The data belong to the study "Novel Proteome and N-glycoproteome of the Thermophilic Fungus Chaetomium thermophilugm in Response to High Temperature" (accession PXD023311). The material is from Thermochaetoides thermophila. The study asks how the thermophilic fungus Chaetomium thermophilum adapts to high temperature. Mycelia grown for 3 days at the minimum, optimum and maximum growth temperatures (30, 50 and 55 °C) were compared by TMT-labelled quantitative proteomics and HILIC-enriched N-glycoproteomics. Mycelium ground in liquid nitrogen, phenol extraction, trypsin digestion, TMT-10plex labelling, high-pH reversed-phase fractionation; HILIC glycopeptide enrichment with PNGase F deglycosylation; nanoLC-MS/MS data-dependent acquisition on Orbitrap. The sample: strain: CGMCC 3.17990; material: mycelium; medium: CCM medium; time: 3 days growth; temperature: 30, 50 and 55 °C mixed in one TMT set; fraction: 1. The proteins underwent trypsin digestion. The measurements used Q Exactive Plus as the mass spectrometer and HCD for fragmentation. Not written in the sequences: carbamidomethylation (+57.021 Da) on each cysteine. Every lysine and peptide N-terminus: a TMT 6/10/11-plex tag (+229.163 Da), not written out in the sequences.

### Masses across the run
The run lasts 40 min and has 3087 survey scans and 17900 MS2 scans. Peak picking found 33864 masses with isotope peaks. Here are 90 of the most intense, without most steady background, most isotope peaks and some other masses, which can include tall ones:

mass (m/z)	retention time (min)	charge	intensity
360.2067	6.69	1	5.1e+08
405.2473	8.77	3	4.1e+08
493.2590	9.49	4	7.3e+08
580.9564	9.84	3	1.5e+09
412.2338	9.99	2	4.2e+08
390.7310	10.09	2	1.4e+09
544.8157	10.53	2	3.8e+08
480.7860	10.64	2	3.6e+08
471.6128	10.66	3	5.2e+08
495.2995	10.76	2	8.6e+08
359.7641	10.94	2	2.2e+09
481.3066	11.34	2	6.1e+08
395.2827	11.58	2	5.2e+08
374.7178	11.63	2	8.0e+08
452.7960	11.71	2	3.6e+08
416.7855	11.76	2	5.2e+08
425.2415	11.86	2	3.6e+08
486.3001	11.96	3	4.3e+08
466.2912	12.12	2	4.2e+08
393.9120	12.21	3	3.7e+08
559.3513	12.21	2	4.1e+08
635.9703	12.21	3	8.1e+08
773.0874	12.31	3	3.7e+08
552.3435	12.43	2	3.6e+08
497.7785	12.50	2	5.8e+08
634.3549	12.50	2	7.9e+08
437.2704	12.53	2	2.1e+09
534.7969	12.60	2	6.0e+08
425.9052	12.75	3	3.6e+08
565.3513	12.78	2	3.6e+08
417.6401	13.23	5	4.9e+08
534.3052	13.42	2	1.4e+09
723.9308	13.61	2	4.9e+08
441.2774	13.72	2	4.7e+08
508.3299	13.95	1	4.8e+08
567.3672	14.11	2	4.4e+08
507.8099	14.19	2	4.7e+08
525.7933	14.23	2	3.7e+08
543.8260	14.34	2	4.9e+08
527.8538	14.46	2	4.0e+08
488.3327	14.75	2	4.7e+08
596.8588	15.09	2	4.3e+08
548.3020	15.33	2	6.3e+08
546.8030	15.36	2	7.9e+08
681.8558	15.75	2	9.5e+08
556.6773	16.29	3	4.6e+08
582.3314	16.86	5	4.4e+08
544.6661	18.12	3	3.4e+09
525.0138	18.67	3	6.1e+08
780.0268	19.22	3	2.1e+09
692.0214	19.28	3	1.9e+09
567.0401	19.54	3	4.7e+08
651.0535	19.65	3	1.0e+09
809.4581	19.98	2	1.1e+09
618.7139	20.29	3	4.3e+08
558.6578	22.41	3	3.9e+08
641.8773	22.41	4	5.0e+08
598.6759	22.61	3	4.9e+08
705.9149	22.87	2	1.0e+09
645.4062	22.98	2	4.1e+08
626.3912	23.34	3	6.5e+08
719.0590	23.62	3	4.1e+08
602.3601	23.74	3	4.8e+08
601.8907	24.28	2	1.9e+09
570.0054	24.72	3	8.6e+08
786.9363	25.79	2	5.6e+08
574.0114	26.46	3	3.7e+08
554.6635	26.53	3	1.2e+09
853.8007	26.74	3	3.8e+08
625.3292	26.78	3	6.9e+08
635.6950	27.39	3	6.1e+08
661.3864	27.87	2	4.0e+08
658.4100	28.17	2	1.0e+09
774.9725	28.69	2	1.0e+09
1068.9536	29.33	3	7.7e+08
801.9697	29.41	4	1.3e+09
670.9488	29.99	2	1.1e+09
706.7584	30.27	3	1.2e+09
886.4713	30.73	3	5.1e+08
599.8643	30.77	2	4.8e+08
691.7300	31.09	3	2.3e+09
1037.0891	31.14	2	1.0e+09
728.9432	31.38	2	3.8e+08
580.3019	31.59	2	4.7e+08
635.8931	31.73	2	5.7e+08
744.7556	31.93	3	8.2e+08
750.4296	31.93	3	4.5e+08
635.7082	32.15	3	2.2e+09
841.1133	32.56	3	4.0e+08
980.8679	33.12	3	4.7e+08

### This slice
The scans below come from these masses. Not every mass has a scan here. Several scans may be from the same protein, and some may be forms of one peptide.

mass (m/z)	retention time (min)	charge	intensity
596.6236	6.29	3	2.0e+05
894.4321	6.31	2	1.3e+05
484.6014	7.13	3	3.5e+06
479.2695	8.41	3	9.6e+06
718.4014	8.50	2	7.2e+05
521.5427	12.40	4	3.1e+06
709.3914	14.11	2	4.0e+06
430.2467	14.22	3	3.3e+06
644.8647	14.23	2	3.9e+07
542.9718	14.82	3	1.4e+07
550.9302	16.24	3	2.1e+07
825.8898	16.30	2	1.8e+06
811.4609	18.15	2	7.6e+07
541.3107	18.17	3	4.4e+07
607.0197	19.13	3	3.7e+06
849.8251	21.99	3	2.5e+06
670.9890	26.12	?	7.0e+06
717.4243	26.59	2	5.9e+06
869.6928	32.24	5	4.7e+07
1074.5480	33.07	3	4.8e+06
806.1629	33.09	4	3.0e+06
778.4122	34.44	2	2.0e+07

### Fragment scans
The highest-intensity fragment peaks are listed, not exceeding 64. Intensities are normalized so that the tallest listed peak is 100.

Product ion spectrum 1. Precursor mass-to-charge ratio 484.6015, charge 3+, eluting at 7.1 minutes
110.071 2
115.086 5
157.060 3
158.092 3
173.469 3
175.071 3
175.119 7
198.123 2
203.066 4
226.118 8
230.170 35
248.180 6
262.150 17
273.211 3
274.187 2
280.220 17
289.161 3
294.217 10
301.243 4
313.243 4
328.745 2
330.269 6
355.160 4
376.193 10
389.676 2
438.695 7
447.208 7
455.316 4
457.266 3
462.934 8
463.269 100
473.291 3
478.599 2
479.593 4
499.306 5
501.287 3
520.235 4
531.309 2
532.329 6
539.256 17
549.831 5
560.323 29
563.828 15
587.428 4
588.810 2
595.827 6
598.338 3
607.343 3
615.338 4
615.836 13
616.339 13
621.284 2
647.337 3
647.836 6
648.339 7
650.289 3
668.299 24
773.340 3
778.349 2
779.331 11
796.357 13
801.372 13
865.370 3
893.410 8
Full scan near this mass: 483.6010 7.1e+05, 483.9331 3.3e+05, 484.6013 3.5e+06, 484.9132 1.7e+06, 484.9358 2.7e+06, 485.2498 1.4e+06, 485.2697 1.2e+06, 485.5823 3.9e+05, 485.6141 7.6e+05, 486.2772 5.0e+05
What each peak is:
| m/z | ion |
|---|---|
| 175.119 | y1 +R |
| 262.150 | y2 +S |
| 520.235 | y4 +EE |
| 621.284 | y5 +T |
| 865.370 | y7 +PM[+15.9949] |
| 587.428 | b1 +K |
| 294.217 | b1++ |
| 531.309 | b5++ |
| 595.827 | b6++ +E |
| 158.092 | y1-NH3 |
| 801.372 | y7-CH4SO |
| 463.269 | parent-CH4SO+++ |
| 478.599 | parent-H2O+++ |
| 230.170 | tag ion |
Interpretation: KPM[+15.9949]TEESR
Est. probability: 0.90

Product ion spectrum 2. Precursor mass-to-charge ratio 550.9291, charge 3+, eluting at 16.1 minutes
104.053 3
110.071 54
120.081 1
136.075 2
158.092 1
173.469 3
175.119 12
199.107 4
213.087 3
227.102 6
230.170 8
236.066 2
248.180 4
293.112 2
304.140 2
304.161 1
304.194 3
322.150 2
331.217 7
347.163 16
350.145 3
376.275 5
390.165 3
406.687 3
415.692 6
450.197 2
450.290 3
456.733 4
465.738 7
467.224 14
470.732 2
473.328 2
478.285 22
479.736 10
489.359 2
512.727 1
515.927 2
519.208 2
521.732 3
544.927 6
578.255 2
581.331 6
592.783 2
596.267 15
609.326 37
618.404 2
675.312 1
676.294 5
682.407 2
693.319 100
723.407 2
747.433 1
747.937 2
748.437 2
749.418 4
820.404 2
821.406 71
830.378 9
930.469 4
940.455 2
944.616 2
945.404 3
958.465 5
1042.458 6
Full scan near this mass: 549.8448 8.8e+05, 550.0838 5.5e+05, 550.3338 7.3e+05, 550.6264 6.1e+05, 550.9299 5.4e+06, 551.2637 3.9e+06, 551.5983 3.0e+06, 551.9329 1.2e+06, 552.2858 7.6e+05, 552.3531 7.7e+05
What each peak is:
| m/z | ion |
|---|---|
| 175.119 | y1 +R |
| 304.161 | y2 +E |
| 467.224 | y3 +Y |
| 596.267 | y4 +E |
| 693.319 | y5 +P |
| 347.163 | y5++ |
| 830.378 | y6 +H |
| 415.692 | y6++ |
| 945.404 | y7 +D |
| 1042.458 | y8 +P |
| 521.732 | y8++ |
| 331.217 | b1 +T |
| 478.285 | b2 +F |
| 609.326 | b3 +M |
| 821.406 | b5 +PD |
| 958.465 | b6 +H |
| 479.736 | b6++ |
| 592.783 | b8++ +PE |
| 158.092 | y1-NH3 |
| 450.197 | y3-NH3 |
| 578.255 | y4-H2O |
| 675.312 | y5-H2O |
| 676.294 | y5-NH3 |
| 406.687 | y6-H2O++ |
| 512.727 | y8-H2O++ |
| 940.455 | b6-H2O |
| 470.732 | b6-H2O++ |
| 450.290 | a2 |
| 581.331 | a3 |
| 930.469 | a6 |
| 544.927 | parent-H2O+++ |
| 199.107 | int. PE-CO |
| 213.087 | int. PD |
| 227.102 | int. PE |
| 293.112 | int. EY |
| 350.145 | int. PDH |
| 390.165 | int. PEY |
| 519.208 | int. PEYE |
| 104.053 | immonium M |
| 110.071 | immonium H |
| 120.081 | immonium F |
| 136.075 | immonium Y |
| 230.170 | tag ion |
Interpretation: TFMPDHPEYER
Est. probability: 0.99

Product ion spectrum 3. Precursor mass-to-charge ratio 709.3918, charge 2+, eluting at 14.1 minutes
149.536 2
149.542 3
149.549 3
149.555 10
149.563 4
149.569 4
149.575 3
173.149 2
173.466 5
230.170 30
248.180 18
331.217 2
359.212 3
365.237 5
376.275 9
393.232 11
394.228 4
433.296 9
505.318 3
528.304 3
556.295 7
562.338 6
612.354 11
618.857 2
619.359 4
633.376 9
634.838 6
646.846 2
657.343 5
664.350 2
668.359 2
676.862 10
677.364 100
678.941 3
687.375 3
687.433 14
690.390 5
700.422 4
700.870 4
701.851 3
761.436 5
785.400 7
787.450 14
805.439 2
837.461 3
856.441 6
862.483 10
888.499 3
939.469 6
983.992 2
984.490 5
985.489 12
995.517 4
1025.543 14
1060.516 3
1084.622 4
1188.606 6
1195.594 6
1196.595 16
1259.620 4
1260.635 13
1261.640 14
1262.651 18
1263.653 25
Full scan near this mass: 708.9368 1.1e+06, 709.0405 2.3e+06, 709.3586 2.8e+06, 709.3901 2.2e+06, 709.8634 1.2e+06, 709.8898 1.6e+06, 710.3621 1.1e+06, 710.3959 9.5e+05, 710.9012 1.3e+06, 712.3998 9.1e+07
What each peak is:
| m/z | ion |
|---|---|
| 376.275 | y1 +K |
| 433.296 | y2 +G |
| 562.338 | y3 +E |
| 633.376 | y4 +A |
| 761.436 | y5 +Q |
| 862.483 | y6 +T |
| 1025.543 | y7 +Y |
| 393.232 | b1 +Y |
| 556.295 | b2 +Y |
| 657.343 | b3 +T |
| 785.400 | b4 +Q |
| 856.441 | b5 +A |
| 985.489 | b6 +E |
| 365.237 | a1 |
| 528.304 | a2 |
| 700.870 | parent-NH3++ |
| 230.170 | tag ion |
Interpretation: YYTQAEGK
Est. probability: 0.99

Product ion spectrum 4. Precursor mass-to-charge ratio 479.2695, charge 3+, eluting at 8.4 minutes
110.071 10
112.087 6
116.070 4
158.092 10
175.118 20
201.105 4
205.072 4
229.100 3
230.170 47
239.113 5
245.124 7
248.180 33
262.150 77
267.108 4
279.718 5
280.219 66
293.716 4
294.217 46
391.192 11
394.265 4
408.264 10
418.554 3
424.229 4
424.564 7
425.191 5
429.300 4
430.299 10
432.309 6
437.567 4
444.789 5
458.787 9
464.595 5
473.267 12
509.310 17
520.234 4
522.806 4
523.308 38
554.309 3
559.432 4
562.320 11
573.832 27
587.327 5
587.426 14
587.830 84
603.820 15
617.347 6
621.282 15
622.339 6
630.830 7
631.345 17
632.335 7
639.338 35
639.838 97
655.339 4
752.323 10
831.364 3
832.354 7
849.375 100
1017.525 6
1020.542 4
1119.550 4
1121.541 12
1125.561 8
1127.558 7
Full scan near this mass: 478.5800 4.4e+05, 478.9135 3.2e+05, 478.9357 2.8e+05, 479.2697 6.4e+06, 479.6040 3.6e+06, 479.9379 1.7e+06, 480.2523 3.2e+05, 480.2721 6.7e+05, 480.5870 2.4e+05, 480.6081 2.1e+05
Against scan 1, this peptide measures about 16.00 Da lighter. Shared peaks include that scan's b1, b1++, y1, y2, y4 and y5. Shifted by that mass, divided by the ion's charge: scan 1's b5++ to 523.308, b6++ to 587.830, y7 to 849.375.
What each peak is:
| m/z | ion |
|---|---|
| 175.118 | y1 +R |
| 262.150 | y2 +S |
| 391.192 | y3 +E |
| 520.234 | y4 +E |
| 621.282 | y5 +T |
| 752.323 | y6 +M |
| 849.375 | y7 +P |
| 425.191 | y7++ |
| 587.426 | b1 +K |
| 294.217 | b1++ |
| 408.264 | b3++ +PM |
| 458.787 | b4++ +T |
| 523.308 | b5++ +E |
| 587.830 | b6++ +E |
| 631.345 | b7++ +S |
| 158.092 | y1-NH3 |
| 245.124 | y2-NH3 |
| 831.364 | y7-H2O |
| 832.354 | y7-NH3 |
| 622.339 | b7-H2O++ |
| 559.432 | a1 |
| 473.267 | parent-H2O+++ |
| 201.105 | int. PM-CO |
| 229.100 | int. PM |
| 112.087 | immonium R-NH3 |
| 230.170 | tag ion |
Interpretation: KPMTEESR
Est. probability: 0.99

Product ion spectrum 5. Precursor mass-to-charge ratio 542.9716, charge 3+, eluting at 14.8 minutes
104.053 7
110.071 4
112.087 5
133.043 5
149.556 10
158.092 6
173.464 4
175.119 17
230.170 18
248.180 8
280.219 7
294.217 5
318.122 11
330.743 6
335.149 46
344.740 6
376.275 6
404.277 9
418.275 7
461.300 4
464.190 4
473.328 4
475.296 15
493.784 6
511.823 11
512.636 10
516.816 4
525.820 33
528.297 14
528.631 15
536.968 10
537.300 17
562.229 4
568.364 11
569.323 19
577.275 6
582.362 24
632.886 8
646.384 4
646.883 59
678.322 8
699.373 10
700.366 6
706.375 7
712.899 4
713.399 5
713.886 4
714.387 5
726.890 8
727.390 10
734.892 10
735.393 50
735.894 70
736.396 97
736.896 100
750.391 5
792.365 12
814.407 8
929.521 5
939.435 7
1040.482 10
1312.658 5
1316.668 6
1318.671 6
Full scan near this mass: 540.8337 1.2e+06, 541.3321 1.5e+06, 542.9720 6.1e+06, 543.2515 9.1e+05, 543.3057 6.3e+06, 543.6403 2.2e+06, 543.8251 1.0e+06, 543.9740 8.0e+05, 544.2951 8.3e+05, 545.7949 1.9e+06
What each peak is:
| m/z | ion |
|---|---|
| 175.119 | y1 +R |
| 335.149 | y2 +C |
| 464.190 | y3 +E |
| 577.275 | y4 +L |
| 678.322 | y5 +T |
| 792.365 | y6 +N |
| 939.435 | y7 +F |
| 1040.482 | y8 +T |
| 294.217 | b1++ +K |
| 344.740 | b2++ +T |
| 418.275 | b3++ +F |
| 475.296 | b4++ +N |
| 525.820 | b5++ +T |
| 582.362 | b6++ +L |
| 646.883 | b7++ +E |
| 158.092 | y1-NH3 |
| 318.122 | y2-NH3 |
| 516.816 | b5-H2O++ |
| 536.968 | parent-H2O+++ |
| 537.300 | parent-NH3+++ |
| 112.087 | immonium R-NH3 |
| 133.043 | immonium C(cam) |
| 230.170 | tag ion |
Interpretation: KTFNTLECR
Est. probability: 0.99

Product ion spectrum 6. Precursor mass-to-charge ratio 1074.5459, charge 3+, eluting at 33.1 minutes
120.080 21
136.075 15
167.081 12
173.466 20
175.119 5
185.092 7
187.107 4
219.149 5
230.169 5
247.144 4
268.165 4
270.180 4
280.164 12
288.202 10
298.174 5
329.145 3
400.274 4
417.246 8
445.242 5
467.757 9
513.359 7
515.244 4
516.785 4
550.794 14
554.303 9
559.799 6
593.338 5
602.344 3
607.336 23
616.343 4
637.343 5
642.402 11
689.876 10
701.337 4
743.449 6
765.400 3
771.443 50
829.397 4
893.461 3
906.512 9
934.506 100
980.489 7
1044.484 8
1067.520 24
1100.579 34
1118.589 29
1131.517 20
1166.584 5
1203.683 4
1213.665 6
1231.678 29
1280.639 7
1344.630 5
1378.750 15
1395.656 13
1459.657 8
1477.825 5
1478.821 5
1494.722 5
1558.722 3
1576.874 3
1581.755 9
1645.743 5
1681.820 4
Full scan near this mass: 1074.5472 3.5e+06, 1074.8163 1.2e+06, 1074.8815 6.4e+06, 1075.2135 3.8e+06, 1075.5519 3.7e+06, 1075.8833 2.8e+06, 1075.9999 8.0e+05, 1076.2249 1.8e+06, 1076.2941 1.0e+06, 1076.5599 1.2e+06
What each peak is:
| m/z | ion |
|---|---|
| 175.119 | y1 +R |
| 288.202 | y2 +I |
| 417.246 | y3 +E |
| 554.303 | y4 +H |
| 701.337 | y5 +M[+15.9949] |
| 829.397 | y6 +Q |
| 1044.484 | y8 +SQ |
| 1131.517 | y9 +S |
| 1344.630 | y11 +NV |
| 1459.657 | y12 +D |
| 1558.722 | y13 +V |
| 1645.743 | y14 +S |
| 400.274 | b2 +GL |
| 513.359 | b3 +L |
| 642.402 | b4 +E |
| 771.443 | b5 +E |
| 934.506 | b6 +Y |
| 1118.589 | b8 +PS |
| 1231.678 | b9 +I |
| 1378.750 | b10 +F |
| 1576.874 | b12 +VV |
| 637.343 | y5-CH4SO |
| 765.400 | y6-CH4SO |
| 893.461 | y7-CH4SO |
| 980.489 | y8-CH4SO |
| 1067.520 | y9-CH4SO |
| 1166.584 | y10-CH4SO |
| 1280.639 | y11-CH4SO |
| 1395.656 | y12-CH4SO |
| 1494.722 | y13-CH4SO |
| 1581.755 | y14-CH4SO |
| 1100.579 | b8-H2O |
| 1213.665 | b9-H2O |
| 743.449 | a5 |
| 906.512 | a6 |
| 1203.683 | a9 |
| 167.081 | int. PS-H2O |
| 185.092 | int. PS |
| 187.107 | int. VS |
| 219.149 | int. FV-CO |
| 247.144 | int. FV |
| 280.164 | int. PSI-H2O |
| 298.174 | int. PSI |
| 329.145 | int. VDN |
| 445.242 | int. PSIF |
| 120.080 | immonium F |
| 136.075 | immonium Y |
| 230.169 | tag ion |
Interpretation: GLLEEYPSIFVVSVDNVSSQQM[+15.9949]HEIR
Est. probability: 0.99

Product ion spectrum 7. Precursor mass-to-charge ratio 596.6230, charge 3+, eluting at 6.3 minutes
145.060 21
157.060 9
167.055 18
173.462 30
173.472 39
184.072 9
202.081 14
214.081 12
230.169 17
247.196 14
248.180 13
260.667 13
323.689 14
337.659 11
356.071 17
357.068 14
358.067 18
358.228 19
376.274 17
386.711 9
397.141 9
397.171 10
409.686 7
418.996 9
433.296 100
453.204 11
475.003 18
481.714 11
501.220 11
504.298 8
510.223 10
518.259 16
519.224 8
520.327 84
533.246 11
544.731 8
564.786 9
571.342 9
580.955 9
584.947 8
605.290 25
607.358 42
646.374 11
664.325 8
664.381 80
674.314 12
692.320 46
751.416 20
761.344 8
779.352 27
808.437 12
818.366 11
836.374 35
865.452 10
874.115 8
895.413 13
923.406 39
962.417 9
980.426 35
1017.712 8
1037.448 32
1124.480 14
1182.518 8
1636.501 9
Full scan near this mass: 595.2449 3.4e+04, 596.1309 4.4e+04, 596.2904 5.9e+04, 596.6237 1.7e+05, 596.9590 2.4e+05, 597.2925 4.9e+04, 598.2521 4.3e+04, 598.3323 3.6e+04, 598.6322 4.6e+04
What each peak is:
| m/z | ion |
|---|---|
| 376.274 | y1 +K |
| 433.296 | y2 +G |
| 520.327 | y3 +S |
| 260.667 | y3++ |
| 607.358 | y4 +S |
| 664.381 | y5 +G |
| 751.416 | y6 +S |
| 808.437 | y7 +G |
| 865.452 | y8 +G |
| 358.228 | b1 +Q |
| 518.259 | b2 +C |
| 605.290 | b3 +S |
| 692.320 | b4 +S |
| 779.352 | b5 +S |
| 836.374 | b6 +G |
| 923.406 | b7 +S |
| 980.426 | b8 +G |
| 1037.448 | b9 +G |
| 1124.480 | b10 +S |
| 646.374 | y5-H2O |
| 323.689 | y5-H2O++ |
| 674.314 | b4-H2O |
| 761.344 | b5-H2O |
| 818.366 | b6-H2O |
| 962.417 | b8-H2O |
| 664.325 | a4 |
| 895.413 | a7 |
| 145.060 | int. SG |
| 184.072 | int. GSG-H2O |
| 202.081 | int. GSG |
| 230.169 | tag ion |
Interpretation: QCSSSGSGGSGSSGK
Est. probability: 0.99

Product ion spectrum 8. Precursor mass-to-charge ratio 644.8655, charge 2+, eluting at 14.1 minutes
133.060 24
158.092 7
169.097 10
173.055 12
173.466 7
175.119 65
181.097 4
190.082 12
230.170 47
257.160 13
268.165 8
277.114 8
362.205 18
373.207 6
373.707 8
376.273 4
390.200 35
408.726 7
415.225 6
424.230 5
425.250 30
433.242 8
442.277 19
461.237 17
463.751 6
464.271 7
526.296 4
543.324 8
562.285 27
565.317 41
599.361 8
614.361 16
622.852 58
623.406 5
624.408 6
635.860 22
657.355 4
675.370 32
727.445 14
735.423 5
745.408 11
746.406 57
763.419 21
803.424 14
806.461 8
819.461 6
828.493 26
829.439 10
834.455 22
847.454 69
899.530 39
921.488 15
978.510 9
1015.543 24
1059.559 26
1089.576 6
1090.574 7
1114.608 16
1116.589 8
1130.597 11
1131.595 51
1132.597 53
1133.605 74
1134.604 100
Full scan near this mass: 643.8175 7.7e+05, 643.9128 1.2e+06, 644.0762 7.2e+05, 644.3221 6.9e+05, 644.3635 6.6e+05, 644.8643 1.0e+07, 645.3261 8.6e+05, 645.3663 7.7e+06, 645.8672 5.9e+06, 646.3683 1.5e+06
What each peak is:
| m/z | ion |
|---|---|
| 175.119 | y1 +R |
| 442.277 | y4 +PAV |
| 543.324 | y5 +T |
| 614.361 | y6 +A |
| 727.445 | y7 +L |
| 828.493 | y8 +T |
| 899.530 | y9 +A |
| 390.200 | b1 +C |
| 461.237 | b2 +A |
| 562.285 | b3 +T |
| 675.370 | b4 +L |
| 746.406 | b5 +A |
| 847.454 | b6 +T |
| 1015.543 | b8 +PA |
| 1114.608 | b9 +V |
| 158.092 | y1-NH3 |
| 257.160 | y2-NH3 |
| 425.250 | y4-NH3 |
| 526.296 | y5-NH3 |
| 657.355 | b4-H2O |
| 829.439 | b6-H2O |
| 362.205 | a1 |
| 433.242 | a2 |
| 819.461 | a6 |
| 635.860 | parent-H2O++ |
| 169.097 | int. PA |
| 268.165 | int. PAV |
| 230.170 | tag ion |
Interpretation: CATLATPAVR
Est. probability: 0.99

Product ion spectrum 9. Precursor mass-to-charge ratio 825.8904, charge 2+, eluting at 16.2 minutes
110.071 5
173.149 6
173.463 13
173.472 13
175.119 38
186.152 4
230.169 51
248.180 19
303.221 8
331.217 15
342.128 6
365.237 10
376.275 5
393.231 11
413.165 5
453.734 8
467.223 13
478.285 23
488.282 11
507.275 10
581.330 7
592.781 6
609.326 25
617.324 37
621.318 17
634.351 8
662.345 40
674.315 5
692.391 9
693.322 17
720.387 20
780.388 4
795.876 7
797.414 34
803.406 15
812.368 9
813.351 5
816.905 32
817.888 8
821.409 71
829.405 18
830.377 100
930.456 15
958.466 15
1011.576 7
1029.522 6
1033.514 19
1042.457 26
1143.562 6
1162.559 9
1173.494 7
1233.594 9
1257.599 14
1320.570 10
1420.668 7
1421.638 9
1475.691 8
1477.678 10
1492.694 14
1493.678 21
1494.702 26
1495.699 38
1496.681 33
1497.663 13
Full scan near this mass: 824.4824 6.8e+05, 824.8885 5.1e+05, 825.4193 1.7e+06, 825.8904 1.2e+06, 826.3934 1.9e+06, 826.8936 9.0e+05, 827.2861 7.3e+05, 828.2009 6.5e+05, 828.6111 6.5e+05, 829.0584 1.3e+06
The same neutral mass as scan 2, in a different charge state and at about the same time. The peaks in common include scan 2's b5, b6, b8++, y1, y3, y5, y6 and y8.
What each peak is:
| m/z | ion |
|---|---|
| 175.119 | y1 +R |
| 467.223 | y3 +YE |
| 693.322 | y5 +PE |
| 830.377 | y6 +H |
| 1042.457 | y8 +PD |
| 1173.494 | y9 +M |
| 1320.570 | y10 +F |
| 331.217 | b1 +T |
| 478.285 | b2 +F |
| 609.326 | b3 +M |
| 821.409 | b5 +PD |
| 958.466 | b6 +H |
| 592.781 | b8++ +PE |
| 674.315 | b9++ +Y |
| 812.368 | y6-H2O |
| 813.351 | y6-NH3 |
| 303.221 | a1 |
| 581.330 | a3 |
| 110.071 | immonium H |
| 230.169 | tag ion |
Interpretation: TFMPDHPEYER
Est. probability: 0.99
Looks chimeric with: YNNVTPDEAIER [z=2] - y4 488.282, b2 507.275, y5 617.324, b3 621.318, b4 720.387, y7 829.405, y8 930.456, y9 1029.522, b7 1033.514, y10 1143.562, b8 1162.559, b9 1233.594, y11 1257.599

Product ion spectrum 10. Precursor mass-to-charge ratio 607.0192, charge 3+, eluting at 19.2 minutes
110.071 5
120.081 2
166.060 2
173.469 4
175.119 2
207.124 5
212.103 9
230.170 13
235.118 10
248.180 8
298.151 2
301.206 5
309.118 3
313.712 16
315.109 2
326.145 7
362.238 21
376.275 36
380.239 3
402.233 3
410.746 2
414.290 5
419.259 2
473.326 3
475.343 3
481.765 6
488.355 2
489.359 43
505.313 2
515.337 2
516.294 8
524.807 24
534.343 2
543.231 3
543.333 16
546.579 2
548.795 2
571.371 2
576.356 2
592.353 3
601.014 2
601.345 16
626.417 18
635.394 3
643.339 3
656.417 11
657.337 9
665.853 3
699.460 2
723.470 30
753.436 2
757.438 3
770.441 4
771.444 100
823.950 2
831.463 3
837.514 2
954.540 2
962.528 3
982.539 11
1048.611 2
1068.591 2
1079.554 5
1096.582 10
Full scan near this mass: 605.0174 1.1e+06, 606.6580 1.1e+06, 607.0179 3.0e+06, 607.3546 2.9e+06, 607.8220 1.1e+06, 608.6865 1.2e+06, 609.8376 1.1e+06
What each peak is:
| m/z | ion |
|---|---|
| 376.275 | y1 +K |
| 489.359 | y2 +I |
| 626.417 | y3 +H |
| 313.712 | y3++ |
| 723.470 | y4 +P |
| 362.238 | y4++ |
| 837.514 | y5 +N |
| 419.259 | y5++ |
| 1048.611 | y7 +PN |
| 524.807 | y7++ |
| 301.206 | b1 +A |
| 414.290 | b2 +L |
| 543.333 | b3 +E |
| 656.417 | b4 +L |
| 771.444 | b5 +D |
| 982.539 | b7 +PN |
| 1096.582 | b8 +N |
| 665.853 | b10++ +PH |
| 410.746 | y5-NH3++ |
| 516.294 | y7-NH3++ |
| 753.436 | b5-H2O |
| 1079.554 | b8-NH3 |
| 657.337 | b10-NH3++ |
| 515.337 | a3 |
| 954.540 | a7 |
| 1068.591 | a8 |
| 601.014 | parent-H2O+++ |
| 601.345 | parent-NH3+++ |
| 207.124 | int. PH-CO |
| 212.103 | int. PN |
| 235.118 | int. PH |
| 326.145 | int. PNN |
| 110.071 | immonium H |
| 230.170 | tag ion |
Interpretation: ALELDPNNPHIK
Est. probability: 0.99

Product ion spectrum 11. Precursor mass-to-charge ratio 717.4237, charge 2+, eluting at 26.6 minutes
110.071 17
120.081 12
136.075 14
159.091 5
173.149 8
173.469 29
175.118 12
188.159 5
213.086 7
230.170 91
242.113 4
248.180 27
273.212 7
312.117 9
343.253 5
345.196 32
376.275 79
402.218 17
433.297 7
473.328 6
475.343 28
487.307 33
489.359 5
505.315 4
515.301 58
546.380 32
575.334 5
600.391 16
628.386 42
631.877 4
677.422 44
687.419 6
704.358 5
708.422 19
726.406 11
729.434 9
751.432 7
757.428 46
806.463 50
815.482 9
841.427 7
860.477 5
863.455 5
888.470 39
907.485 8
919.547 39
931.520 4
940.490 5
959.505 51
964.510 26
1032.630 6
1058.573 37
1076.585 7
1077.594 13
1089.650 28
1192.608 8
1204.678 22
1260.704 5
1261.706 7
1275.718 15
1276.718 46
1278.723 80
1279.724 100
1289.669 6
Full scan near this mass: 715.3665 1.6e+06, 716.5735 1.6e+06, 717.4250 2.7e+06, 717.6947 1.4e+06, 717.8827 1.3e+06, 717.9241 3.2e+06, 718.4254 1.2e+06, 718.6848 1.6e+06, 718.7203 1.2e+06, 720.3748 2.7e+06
What each peak is:
| m/z | ion |
|---|---|
| 376.275 | y1 +K |
| 475.343 | y2 +V |
| 546.380 | y3 +A |
| 677.422 | y4 +M |
| 806.463 | y5 +E |
| 919.547 | y6 +I |
| 1032.630 | y7 +L |
| 1089.650 | y8 +G |
| 345.196 | b1 +D |
| 402.218 | b2 +G |
| 515.301 | b3 +L |
| 628.386 | b4 +I |
| 757.428 | b5 +E |
| 888.470 | b6 +M |
| 959.505 | b7 +A |
| 1058.573 | b8 +V |
| 487.307 | a3 |
| 600.391 | a4 |
| 729.434 | a5 |
| 860.477 | a6 |
| 708.422 | parent-H2O++ |
| 230.170 | tag ion |
Interpretation: DGLIEMAVK
Est. probability: 0.99

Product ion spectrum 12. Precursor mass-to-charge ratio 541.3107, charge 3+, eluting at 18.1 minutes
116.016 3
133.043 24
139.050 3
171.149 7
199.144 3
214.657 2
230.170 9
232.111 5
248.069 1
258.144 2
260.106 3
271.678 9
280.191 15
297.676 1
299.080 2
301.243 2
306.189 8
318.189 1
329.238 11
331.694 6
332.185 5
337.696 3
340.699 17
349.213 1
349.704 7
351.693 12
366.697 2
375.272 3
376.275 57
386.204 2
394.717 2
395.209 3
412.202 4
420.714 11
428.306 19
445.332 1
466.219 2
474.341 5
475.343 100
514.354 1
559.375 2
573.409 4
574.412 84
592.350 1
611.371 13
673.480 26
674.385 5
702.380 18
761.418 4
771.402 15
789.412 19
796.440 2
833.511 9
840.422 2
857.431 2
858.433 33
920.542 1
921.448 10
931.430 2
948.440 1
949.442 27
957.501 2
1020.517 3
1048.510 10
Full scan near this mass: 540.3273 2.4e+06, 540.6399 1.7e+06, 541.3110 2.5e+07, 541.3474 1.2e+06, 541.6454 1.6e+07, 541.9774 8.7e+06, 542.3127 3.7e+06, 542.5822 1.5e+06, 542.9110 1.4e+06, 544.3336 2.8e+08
What each peak is:
| m/z | ion |
|---|---|
| 376.275 | y1 +K |
| 475.343 | y2 +V |
| 574.412 | y3 +V |
| 673.480 | y4 +V |
| 833.511 | y5 +C |
| 920.542 | y6 +S |
| 329.238 | b1 +V |
| 428.306 | b2 +V |
| 702.380 | b4 +NC |
| 789.412 | b5 +S |
| 949.442 | b6 +C |
| 1048.510 | b7 +V |
| 771.402 | b5-H2O |
| 931.430 | b6-H2O |
| 301.243 | a1 |
| 514.354 | a3 |
| 674.385 | a4 |
| 761.418 | a5 |
| 921.448 | a6 |
| 1020.517 | a7 |
| 171.149 | int. VV-CO |
| 199.144 | int. VV |
| 232.111 | int. CV-CO |
| 248.069 | int. CS |
| 260.106 | int. CV |
| 133.043 | immonium C(cam) |
| 230.170 | tag ion |
Interpretation: VVNCSCVVVK
Est. probability: 0.99

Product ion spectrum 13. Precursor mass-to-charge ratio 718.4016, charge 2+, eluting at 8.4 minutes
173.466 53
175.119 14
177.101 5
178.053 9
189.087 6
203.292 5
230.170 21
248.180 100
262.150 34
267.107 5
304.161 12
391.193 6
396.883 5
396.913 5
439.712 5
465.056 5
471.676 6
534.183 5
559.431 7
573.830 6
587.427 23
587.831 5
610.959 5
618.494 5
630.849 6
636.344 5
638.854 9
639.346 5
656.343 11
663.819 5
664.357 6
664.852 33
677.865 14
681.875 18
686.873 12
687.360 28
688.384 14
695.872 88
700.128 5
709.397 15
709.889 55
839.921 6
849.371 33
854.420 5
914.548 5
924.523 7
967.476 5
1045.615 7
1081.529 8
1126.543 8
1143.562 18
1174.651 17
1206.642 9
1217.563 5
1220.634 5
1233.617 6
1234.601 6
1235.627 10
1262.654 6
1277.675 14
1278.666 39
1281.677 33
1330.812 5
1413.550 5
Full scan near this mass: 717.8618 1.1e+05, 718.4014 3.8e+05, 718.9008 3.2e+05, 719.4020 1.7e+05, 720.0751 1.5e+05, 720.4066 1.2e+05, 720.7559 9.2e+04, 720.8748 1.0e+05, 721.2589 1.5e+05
Same neutral mass as scan 4, at another charge and at about the same time. Shared peaks include that scan's b1, b6++, y1, y2, y3 and y7.
What each peak is:
| m/z | ion |
|---|---|
| 175.119 | y1 +R |
| 262.150 | y2 +S |
| 391.193 | y3 +E |
| 849.371 | y7 |
| 587.427 | b1 +K |
| 1045.615 | b5 |
| 1174.651 | b6 +E |
| 587.831 | b6++ |
| 559.431 | a1 |
| 709.397 | parent-H2O++ |
| 709.889 | parent-NH3++ |
| 230.170 | tag ion |
Interpretation: KPMTEESR
Est. probability: 0.85

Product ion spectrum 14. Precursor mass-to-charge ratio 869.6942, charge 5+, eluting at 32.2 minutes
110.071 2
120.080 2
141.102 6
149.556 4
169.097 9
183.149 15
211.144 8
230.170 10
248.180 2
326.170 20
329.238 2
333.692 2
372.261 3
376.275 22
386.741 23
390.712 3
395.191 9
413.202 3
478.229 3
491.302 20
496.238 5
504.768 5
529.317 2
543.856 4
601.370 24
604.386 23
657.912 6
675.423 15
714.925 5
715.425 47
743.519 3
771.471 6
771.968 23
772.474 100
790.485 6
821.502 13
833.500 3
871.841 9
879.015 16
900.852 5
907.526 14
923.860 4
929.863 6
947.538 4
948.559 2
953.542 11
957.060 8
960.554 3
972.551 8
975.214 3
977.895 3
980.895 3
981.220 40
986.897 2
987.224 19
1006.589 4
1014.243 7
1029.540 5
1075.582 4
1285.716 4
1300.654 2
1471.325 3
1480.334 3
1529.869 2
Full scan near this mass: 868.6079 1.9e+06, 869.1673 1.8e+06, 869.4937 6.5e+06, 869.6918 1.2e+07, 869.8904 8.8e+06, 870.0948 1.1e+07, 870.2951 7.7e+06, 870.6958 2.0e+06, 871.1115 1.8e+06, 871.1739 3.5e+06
What each peak is:
| m/z | ion |
|---|---|
| 376.275 | y1 +K |
| 491.302 | y2 +D |
| 604.386 | y3 +L |
| 675.423 | y4 +A |
| 772.474 | y5 +P |
| 386.741 | y5++ |
| 960.554 | y7 +ST |
| 1075.582 | y8 +D |
| 1285.716 | y10 +PI |
| 329.238 | b1 +V |
| 743.519 | b3 +GK |
| 372.261 | b3++ |
| 543.856 | b6++ +PFV |
| 601.370 | b7++ +D |
| 657.912 | b8++ +I |
| 715.425 | b9++ +D |
| 771.968 | b10++ +I |
| 821.502 | b11++ +V |
| 879.015 | b12++ +D |
| 907.526 | b13++ +G |
| 957.060 | b14++ +V |
| 1006.589 | b15++ +V |
| 790.485 | b16+++ +K |
| 833.500 | b17+++ +E |
| 871.841 | b18+++ +D |
| 900.852 | b19+++ +S |
| 929.863 | b20+++ +S |
| 953.542 | b21+++ +A |
| 1480.334 | b22++ +T |
| 987.224 | b22+++ |
| 1529.869 | b23++ +V |
| 1471.325 | b22-H2O++ |
| 141.102 | int. PA-CO |
| 169.097 | int. PA |
| 183.149 | int. PI-CO |
| 211.144 | int. PI |
| 326.170 | int. PID |
| 413.202 | int. PIDS |
| 120.080 | immonium F |
| 230.170 | tag ion |
Interpretation: VGKPFVDIDIVDGVVKEDSSATVPIDSTPALDK selected as M+1
Est. probability: 0.99

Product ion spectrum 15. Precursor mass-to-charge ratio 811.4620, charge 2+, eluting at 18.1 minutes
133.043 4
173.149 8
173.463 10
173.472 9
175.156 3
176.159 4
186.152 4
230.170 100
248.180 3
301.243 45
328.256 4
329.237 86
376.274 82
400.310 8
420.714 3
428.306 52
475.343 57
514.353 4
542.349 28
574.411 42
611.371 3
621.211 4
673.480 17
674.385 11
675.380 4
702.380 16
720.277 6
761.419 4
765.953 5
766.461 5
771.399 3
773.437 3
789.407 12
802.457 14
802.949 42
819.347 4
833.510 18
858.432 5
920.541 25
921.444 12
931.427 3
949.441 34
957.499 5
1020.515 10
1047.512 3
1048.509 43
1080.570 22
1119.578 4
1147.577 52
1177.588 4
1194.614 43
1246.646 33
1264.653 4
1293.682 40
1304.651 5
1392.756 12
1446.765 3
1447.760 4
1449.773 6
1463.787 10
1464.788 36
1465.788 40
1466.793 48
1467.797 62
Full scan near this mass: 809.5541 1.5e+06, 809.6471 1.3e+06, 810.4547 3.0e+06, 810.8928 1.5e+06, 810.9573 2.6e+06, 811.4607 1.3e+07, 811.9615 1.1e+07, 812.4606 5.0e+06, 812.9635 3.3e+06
The same neutral mass as scan 12, in a different charge state and at about the same time. The peaks in common include scan 12's b6, b7, y1, y2, y3, y4, y5 and y6.
What each peak is:
| m/z | ion |
|---|---|
| 376.274 | y1 +K |
| 475.343 | y2 +V |
| 574.411 | y3 +V |
| 673.480 | y4 +V |
| 833.510 | y5 +C |
| 920.541 | y6 +S |
| 1080.570 | y7 +C |
| 1194.614 | y8 +N |
| 1293.682 | y9 +V |
| 329.237 | b1 +V |
| 428.306 | b2 +V |
| 542.349 | b3 +N |
| 702.380 | b4 +C |
| 789.407 | b5 +S |
| 949.441 | b6 +C |
| 1048.509 | b7 +V |
| 1147.577 | b8 +V |
| 1246.646 | b9 +V |
| 1177.588 | y8-NH3 |
| 771.399 | b5-H2O |
| 931.427 | b6-H2O |
| 301.243 | a1 |
| 400.310 | a2 |
| 514.353 | a3 |
| 674.385 | a4 |
| 761.419 | a5 |
| 921.444 | a6 |
| 1020.515 | a7 |
| 1119.578 | a8 |
| 802.457 | parent-H2O++ |
| 802.949 | parent-NH3++ |
| 133.043 | immonium C(cam) |
| 230.170 | tag ion |
Interpretation: VVNCSCVVVK
Est. probability: 0.99

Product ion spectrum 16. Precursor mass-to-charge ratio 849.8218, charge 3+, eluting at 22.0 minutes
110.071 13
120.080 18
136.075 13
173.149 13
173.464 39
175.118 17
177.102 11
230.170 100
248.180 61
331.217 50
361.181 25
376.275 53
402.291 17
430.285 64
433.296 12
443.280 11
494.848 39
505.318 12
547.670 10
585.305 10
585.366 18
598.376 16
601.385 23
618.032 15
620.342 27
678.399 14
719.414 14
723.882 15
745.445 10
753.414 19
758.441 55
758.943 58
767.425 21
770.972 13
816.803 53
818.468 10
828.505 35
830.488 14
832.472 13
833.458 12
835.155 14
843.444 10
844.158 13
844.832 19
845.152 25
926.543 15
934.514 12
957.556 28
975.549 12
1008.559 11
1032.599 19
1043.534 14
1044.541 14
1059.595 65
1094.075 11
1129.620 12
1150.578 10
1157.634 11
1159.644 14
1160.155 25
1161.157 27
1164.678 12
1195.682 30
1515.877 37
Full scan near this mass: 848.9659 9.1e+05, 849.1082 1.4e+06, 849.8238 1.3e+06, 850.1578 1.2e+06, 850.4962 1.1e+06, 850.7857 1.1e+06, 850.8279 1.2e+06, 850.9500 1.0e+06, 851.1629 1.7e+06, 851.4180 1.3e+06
What each peak is: -
Interpretation: unidentified

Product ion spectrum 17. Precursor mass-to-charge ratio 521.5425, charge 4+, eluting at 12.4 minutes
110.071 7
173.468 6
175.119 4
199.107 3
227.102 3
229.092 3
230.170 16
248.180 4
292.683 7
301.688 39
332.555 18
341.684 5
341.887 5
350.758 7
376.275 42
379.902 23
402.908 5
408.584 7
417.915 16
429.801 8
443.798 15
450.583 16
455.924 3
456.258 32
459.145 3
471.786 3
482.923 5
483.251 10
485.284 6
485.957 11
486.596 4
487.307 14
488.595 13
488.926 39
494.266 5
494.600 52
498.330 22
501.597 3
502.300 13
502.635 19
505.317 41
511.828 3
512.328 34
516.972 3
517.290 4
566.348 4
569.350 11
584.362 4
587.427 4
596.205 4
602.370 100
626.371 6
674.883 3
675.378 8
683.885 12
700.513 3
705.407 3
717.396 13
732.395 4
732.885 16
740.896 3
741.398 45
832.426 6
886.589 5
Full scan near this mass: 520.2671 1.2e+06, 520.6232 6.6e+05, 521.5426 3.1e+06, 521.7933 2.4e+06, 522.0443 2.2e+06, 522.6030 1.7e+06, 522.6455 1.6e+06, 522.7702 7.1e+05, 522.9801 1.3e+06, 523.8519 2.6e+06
What each peak is:
| m/z | ion |
|---|---|
| 376.275 | y1 +K |
| 505.317 | y2 +E |
| 602.370 | y3 +P |
| 301.688 | y3++ |
| 717.396 | y4 +D |
| 832.426 | y5 +D |
| 587.427 | b1 +K |
| 700.513 | b2 +I |
| 350.758 | b2++ |
| 886.589 | b3 +W |
| 443.798 | b3++ |
| 512.328 | b4++ +H |
| 341.887 | b4+++ |
| 569.350 | b5++ +N |
| 379.902 | b5+++ |
| 626.371 | b6++ +N |
| 417.915 | b6+++ |
| 683.885 | b7++ +D |
| 456.258 | b7+++ |
| 741.398 | b8++ +D |
| 494.600 | b8+++ |
| 487.307 | y2-H2O |
| 584.362 | y3-H2O |
| 292.683 | y3-H2O++ |
| 674.883 | b7-H2O++ |
| 732.395 | b8-H2O++ |
| 732.885 | b8-NH3++ |
| 517.290 | parent-NH3++++ |
| 199.107 | int. PE-CO |
| 227.102 | int. PE |
| 229.092 | int. NN |
| 459.145 | int. NNDD |
| 110.071 | immonium H |
| 230.170 | tag ion |
Interpretation: KIWHNNDDPEK
Est. probability: 0.99

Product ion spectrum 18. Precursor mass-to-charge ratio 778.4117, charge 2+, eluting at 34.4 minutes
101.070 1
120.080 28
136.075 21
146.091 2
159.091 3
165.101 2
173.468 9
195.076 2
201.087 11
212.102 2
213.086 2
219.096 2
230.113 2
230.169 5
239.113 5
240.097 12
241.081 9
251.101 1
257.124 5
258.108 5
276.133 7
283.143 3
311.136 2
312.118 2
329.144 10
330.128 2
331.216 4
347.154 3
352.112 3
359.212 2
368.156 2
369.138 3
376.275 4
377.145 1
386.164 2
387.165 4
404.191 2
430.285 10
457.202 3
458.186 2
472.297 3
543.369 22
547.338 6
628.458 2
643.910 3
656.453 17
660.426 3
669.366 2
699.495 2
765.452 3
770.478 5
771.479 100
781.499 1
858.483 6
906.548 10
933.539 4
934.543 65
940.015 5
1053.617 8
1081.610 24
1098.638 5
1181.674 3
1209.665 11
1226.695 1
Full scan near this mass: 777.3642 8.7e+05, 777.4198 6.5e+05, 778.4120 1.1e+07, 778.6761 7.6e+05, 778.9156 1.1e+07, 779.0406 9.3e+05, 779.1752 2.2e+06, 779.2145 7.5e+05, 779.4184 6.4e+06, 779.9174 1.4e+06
What each peak is:
| m/z | ion |
|---|---|
| 219.096 | y2 +EA |
| 347.154 | y3 +Q |
| 331.216 | b1 +T |
| 430.285 | b2 +V |
| 543.369 | b3 +L |
| 656.453 | b4 +L |
| 771.479 | b5 +N[+0.9840] |
| 934.543 | b6 +Y |
| 1081.610 | b7 +F |
| 1209.665 | b8 +Q |
| 201.087 | y2-H2O |
| 329.144 | y3-H2O |
| 330.128 | y3-NH3 |
| 457.202 | y4-H2O |
| 458.186 | y4-NH3 |
| 628.458 | a4 |
| 906.548 | a6 |
| 1053.617 | a7 |
| 1181.674 | a8 |
| 230.113 | int. QE-CO |
| 240.097 | int. QE-H2O |
| 257.124 | int. QQ |
| 258.108 | int. QE |
| 276.133 | int. FQ |
| 283.143 | int. YF-CO |
| 311.136 | int. YF |
| 368.156 | int. QQE-H2O |
| 386.164 | int. QQE |
| 404.191 | int. FQQ |
| 101.070 | immonium Q |
| 120.080 | immonium F |
| 136.075 | immonium Y |
| 230.169 | tag ion |
Interpretation: TVLLN[+0.9840]YFQQEA
Est. probability: 0.99

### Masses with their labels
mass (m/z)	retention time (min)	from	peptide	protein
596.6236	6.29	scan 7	QCSSSGSGGSGSSGK	SH3b domain-containing protein (G0SG36)
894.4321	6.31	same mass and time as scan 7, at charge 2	QCSSSGSGGSGSSGK	SH3b domain-containing protein (G0SG36)
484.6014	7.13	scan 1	KPM[+15.9949]TEESR	Uncharacterized protein (G0RXW2)
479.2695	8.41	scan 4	KPMTEESR	Uncharacterized protein (G0RXW2)
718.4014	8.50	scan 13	KPMTEESR	Uncharacterized protein (G0RXW2)
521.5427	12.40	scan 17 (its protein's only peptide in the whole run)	KIWHNNDDPEK	Ribonuclease III-like protein (G0SCV2) (rests on one peptide)
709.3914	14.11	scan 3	YYTQAEGK	Hexaprenyl pyrophosphate synthetase-like protein (G0S2C3)
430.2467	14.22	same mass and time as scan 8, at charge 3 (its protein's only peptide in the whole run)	CATLATPAVR	Dihydrolipoamide acetyltransferase component of pyruvate dehydrogenase complex (G0S0D3) (rests on one peptide)
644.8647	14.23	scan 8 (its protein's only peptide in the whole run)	CATLATPAVR	Dihydrolipoamide acetyltransferase component of pyruvate dehydrogenase complex (G0S0D3) (rests on one peptide)
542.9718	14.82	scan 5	KTFNTLECR	SH3b domain-containing protein (G0SG36)
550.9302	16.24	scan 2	TFMPDHPEYER	60S acidic ribosomal protein P0 (G0SGP3)
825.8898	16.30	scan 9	TFMPDHPEYER	60S acidic ribosomal protein P0 (G0SGP3)
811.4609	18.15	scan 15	VVNCSCVVVK	40S ribosomal protein S12 (G0SHH9)
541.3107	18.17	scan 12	VVNCSCVVVK	40S ribosomal protein S12 (G0SHH9)
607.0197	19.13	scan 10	ALELDPNNPHIK	Uncharacterized protein (G0RXW2)
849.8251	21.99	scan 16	unknown	-
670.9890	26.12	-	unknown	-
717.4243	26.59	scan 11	DGLIEMAVK	Hexaprenyl pyrophosphate synthetase-like protein (G0S2C3)
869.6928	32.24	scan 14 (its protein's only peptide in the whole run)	VGKPFVDIDIVDGVVKEDSSATVPIDSTPALDK selected as M+1	Dihydrolipoamide acetyltransferase component of pyruvate dehydrogenase complex (G0S0D3) (rests on one peptide)
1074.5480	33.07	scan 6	GLLEEYPSIFVVSVDNVSSQQM[+15.9949]HEIR	60S acidic ribosomal protein P0 (G0SGP3)
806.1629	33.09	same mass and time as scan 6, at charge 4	GLLEEYPSIFVVSVDNVSSQQM[+15.9949]HEIR	60S acidic ribosomal protein P0 (G0SGP3)
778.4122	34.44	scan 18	TVLLN[+0.9840]YFQQEA	40S ribosomal protein S12 (G0SHH9)

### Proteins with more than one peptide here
- Scans 1, 4, 10 and 13: 2 peptides of Uncharacterized protein (CTHT_0004500, G0RXW2, Chaetomium thermophilum). These scans cover residues 387-398 and 692-699 of its 896 residues.
- Scans 2, 6 and 9: 2 peptides of 60S acidic ribosomal protein P0 (CTHT_0067070, G0SGP3, Chaetomium thermophilum). These scans cover residues 17-42 and 65-75 of its 312 residues.
- Scans 3 and 11: 2 peptides of Hexaprenyl pyrophosphate synthetase-like protein (CTHT_0016730, G0S2C3, Chaetomium thermophilum). These scans cover residues 38-45 and 359-367 of its 373 residues.
- Scans 5 and 7: 2 peptides of SH3b domain-containing protein (CTHT_0064900, G0SG36, Chaetomium thermophilum). These scans cover residues 91-105 and 213-221 of its 253 residues.
- Scans 8 and 14: 2 peptides of Dihydrolipoamide acetyltransferase component of pyruvate dehydrogenase complex (CTHT_0009610, G0S0D3, Chaetomium thermophilum). These scans cover residues 120-152 and 187-196 of its 512 residues.
- Scans 12, 15 and 18: 2 peptides of 40S ribosomal protein S12 (CTHT_0070080, G0SHH9, Chaetomium thermophilum). These scans cover residues 115-124 and 134-144 of its 144 residues.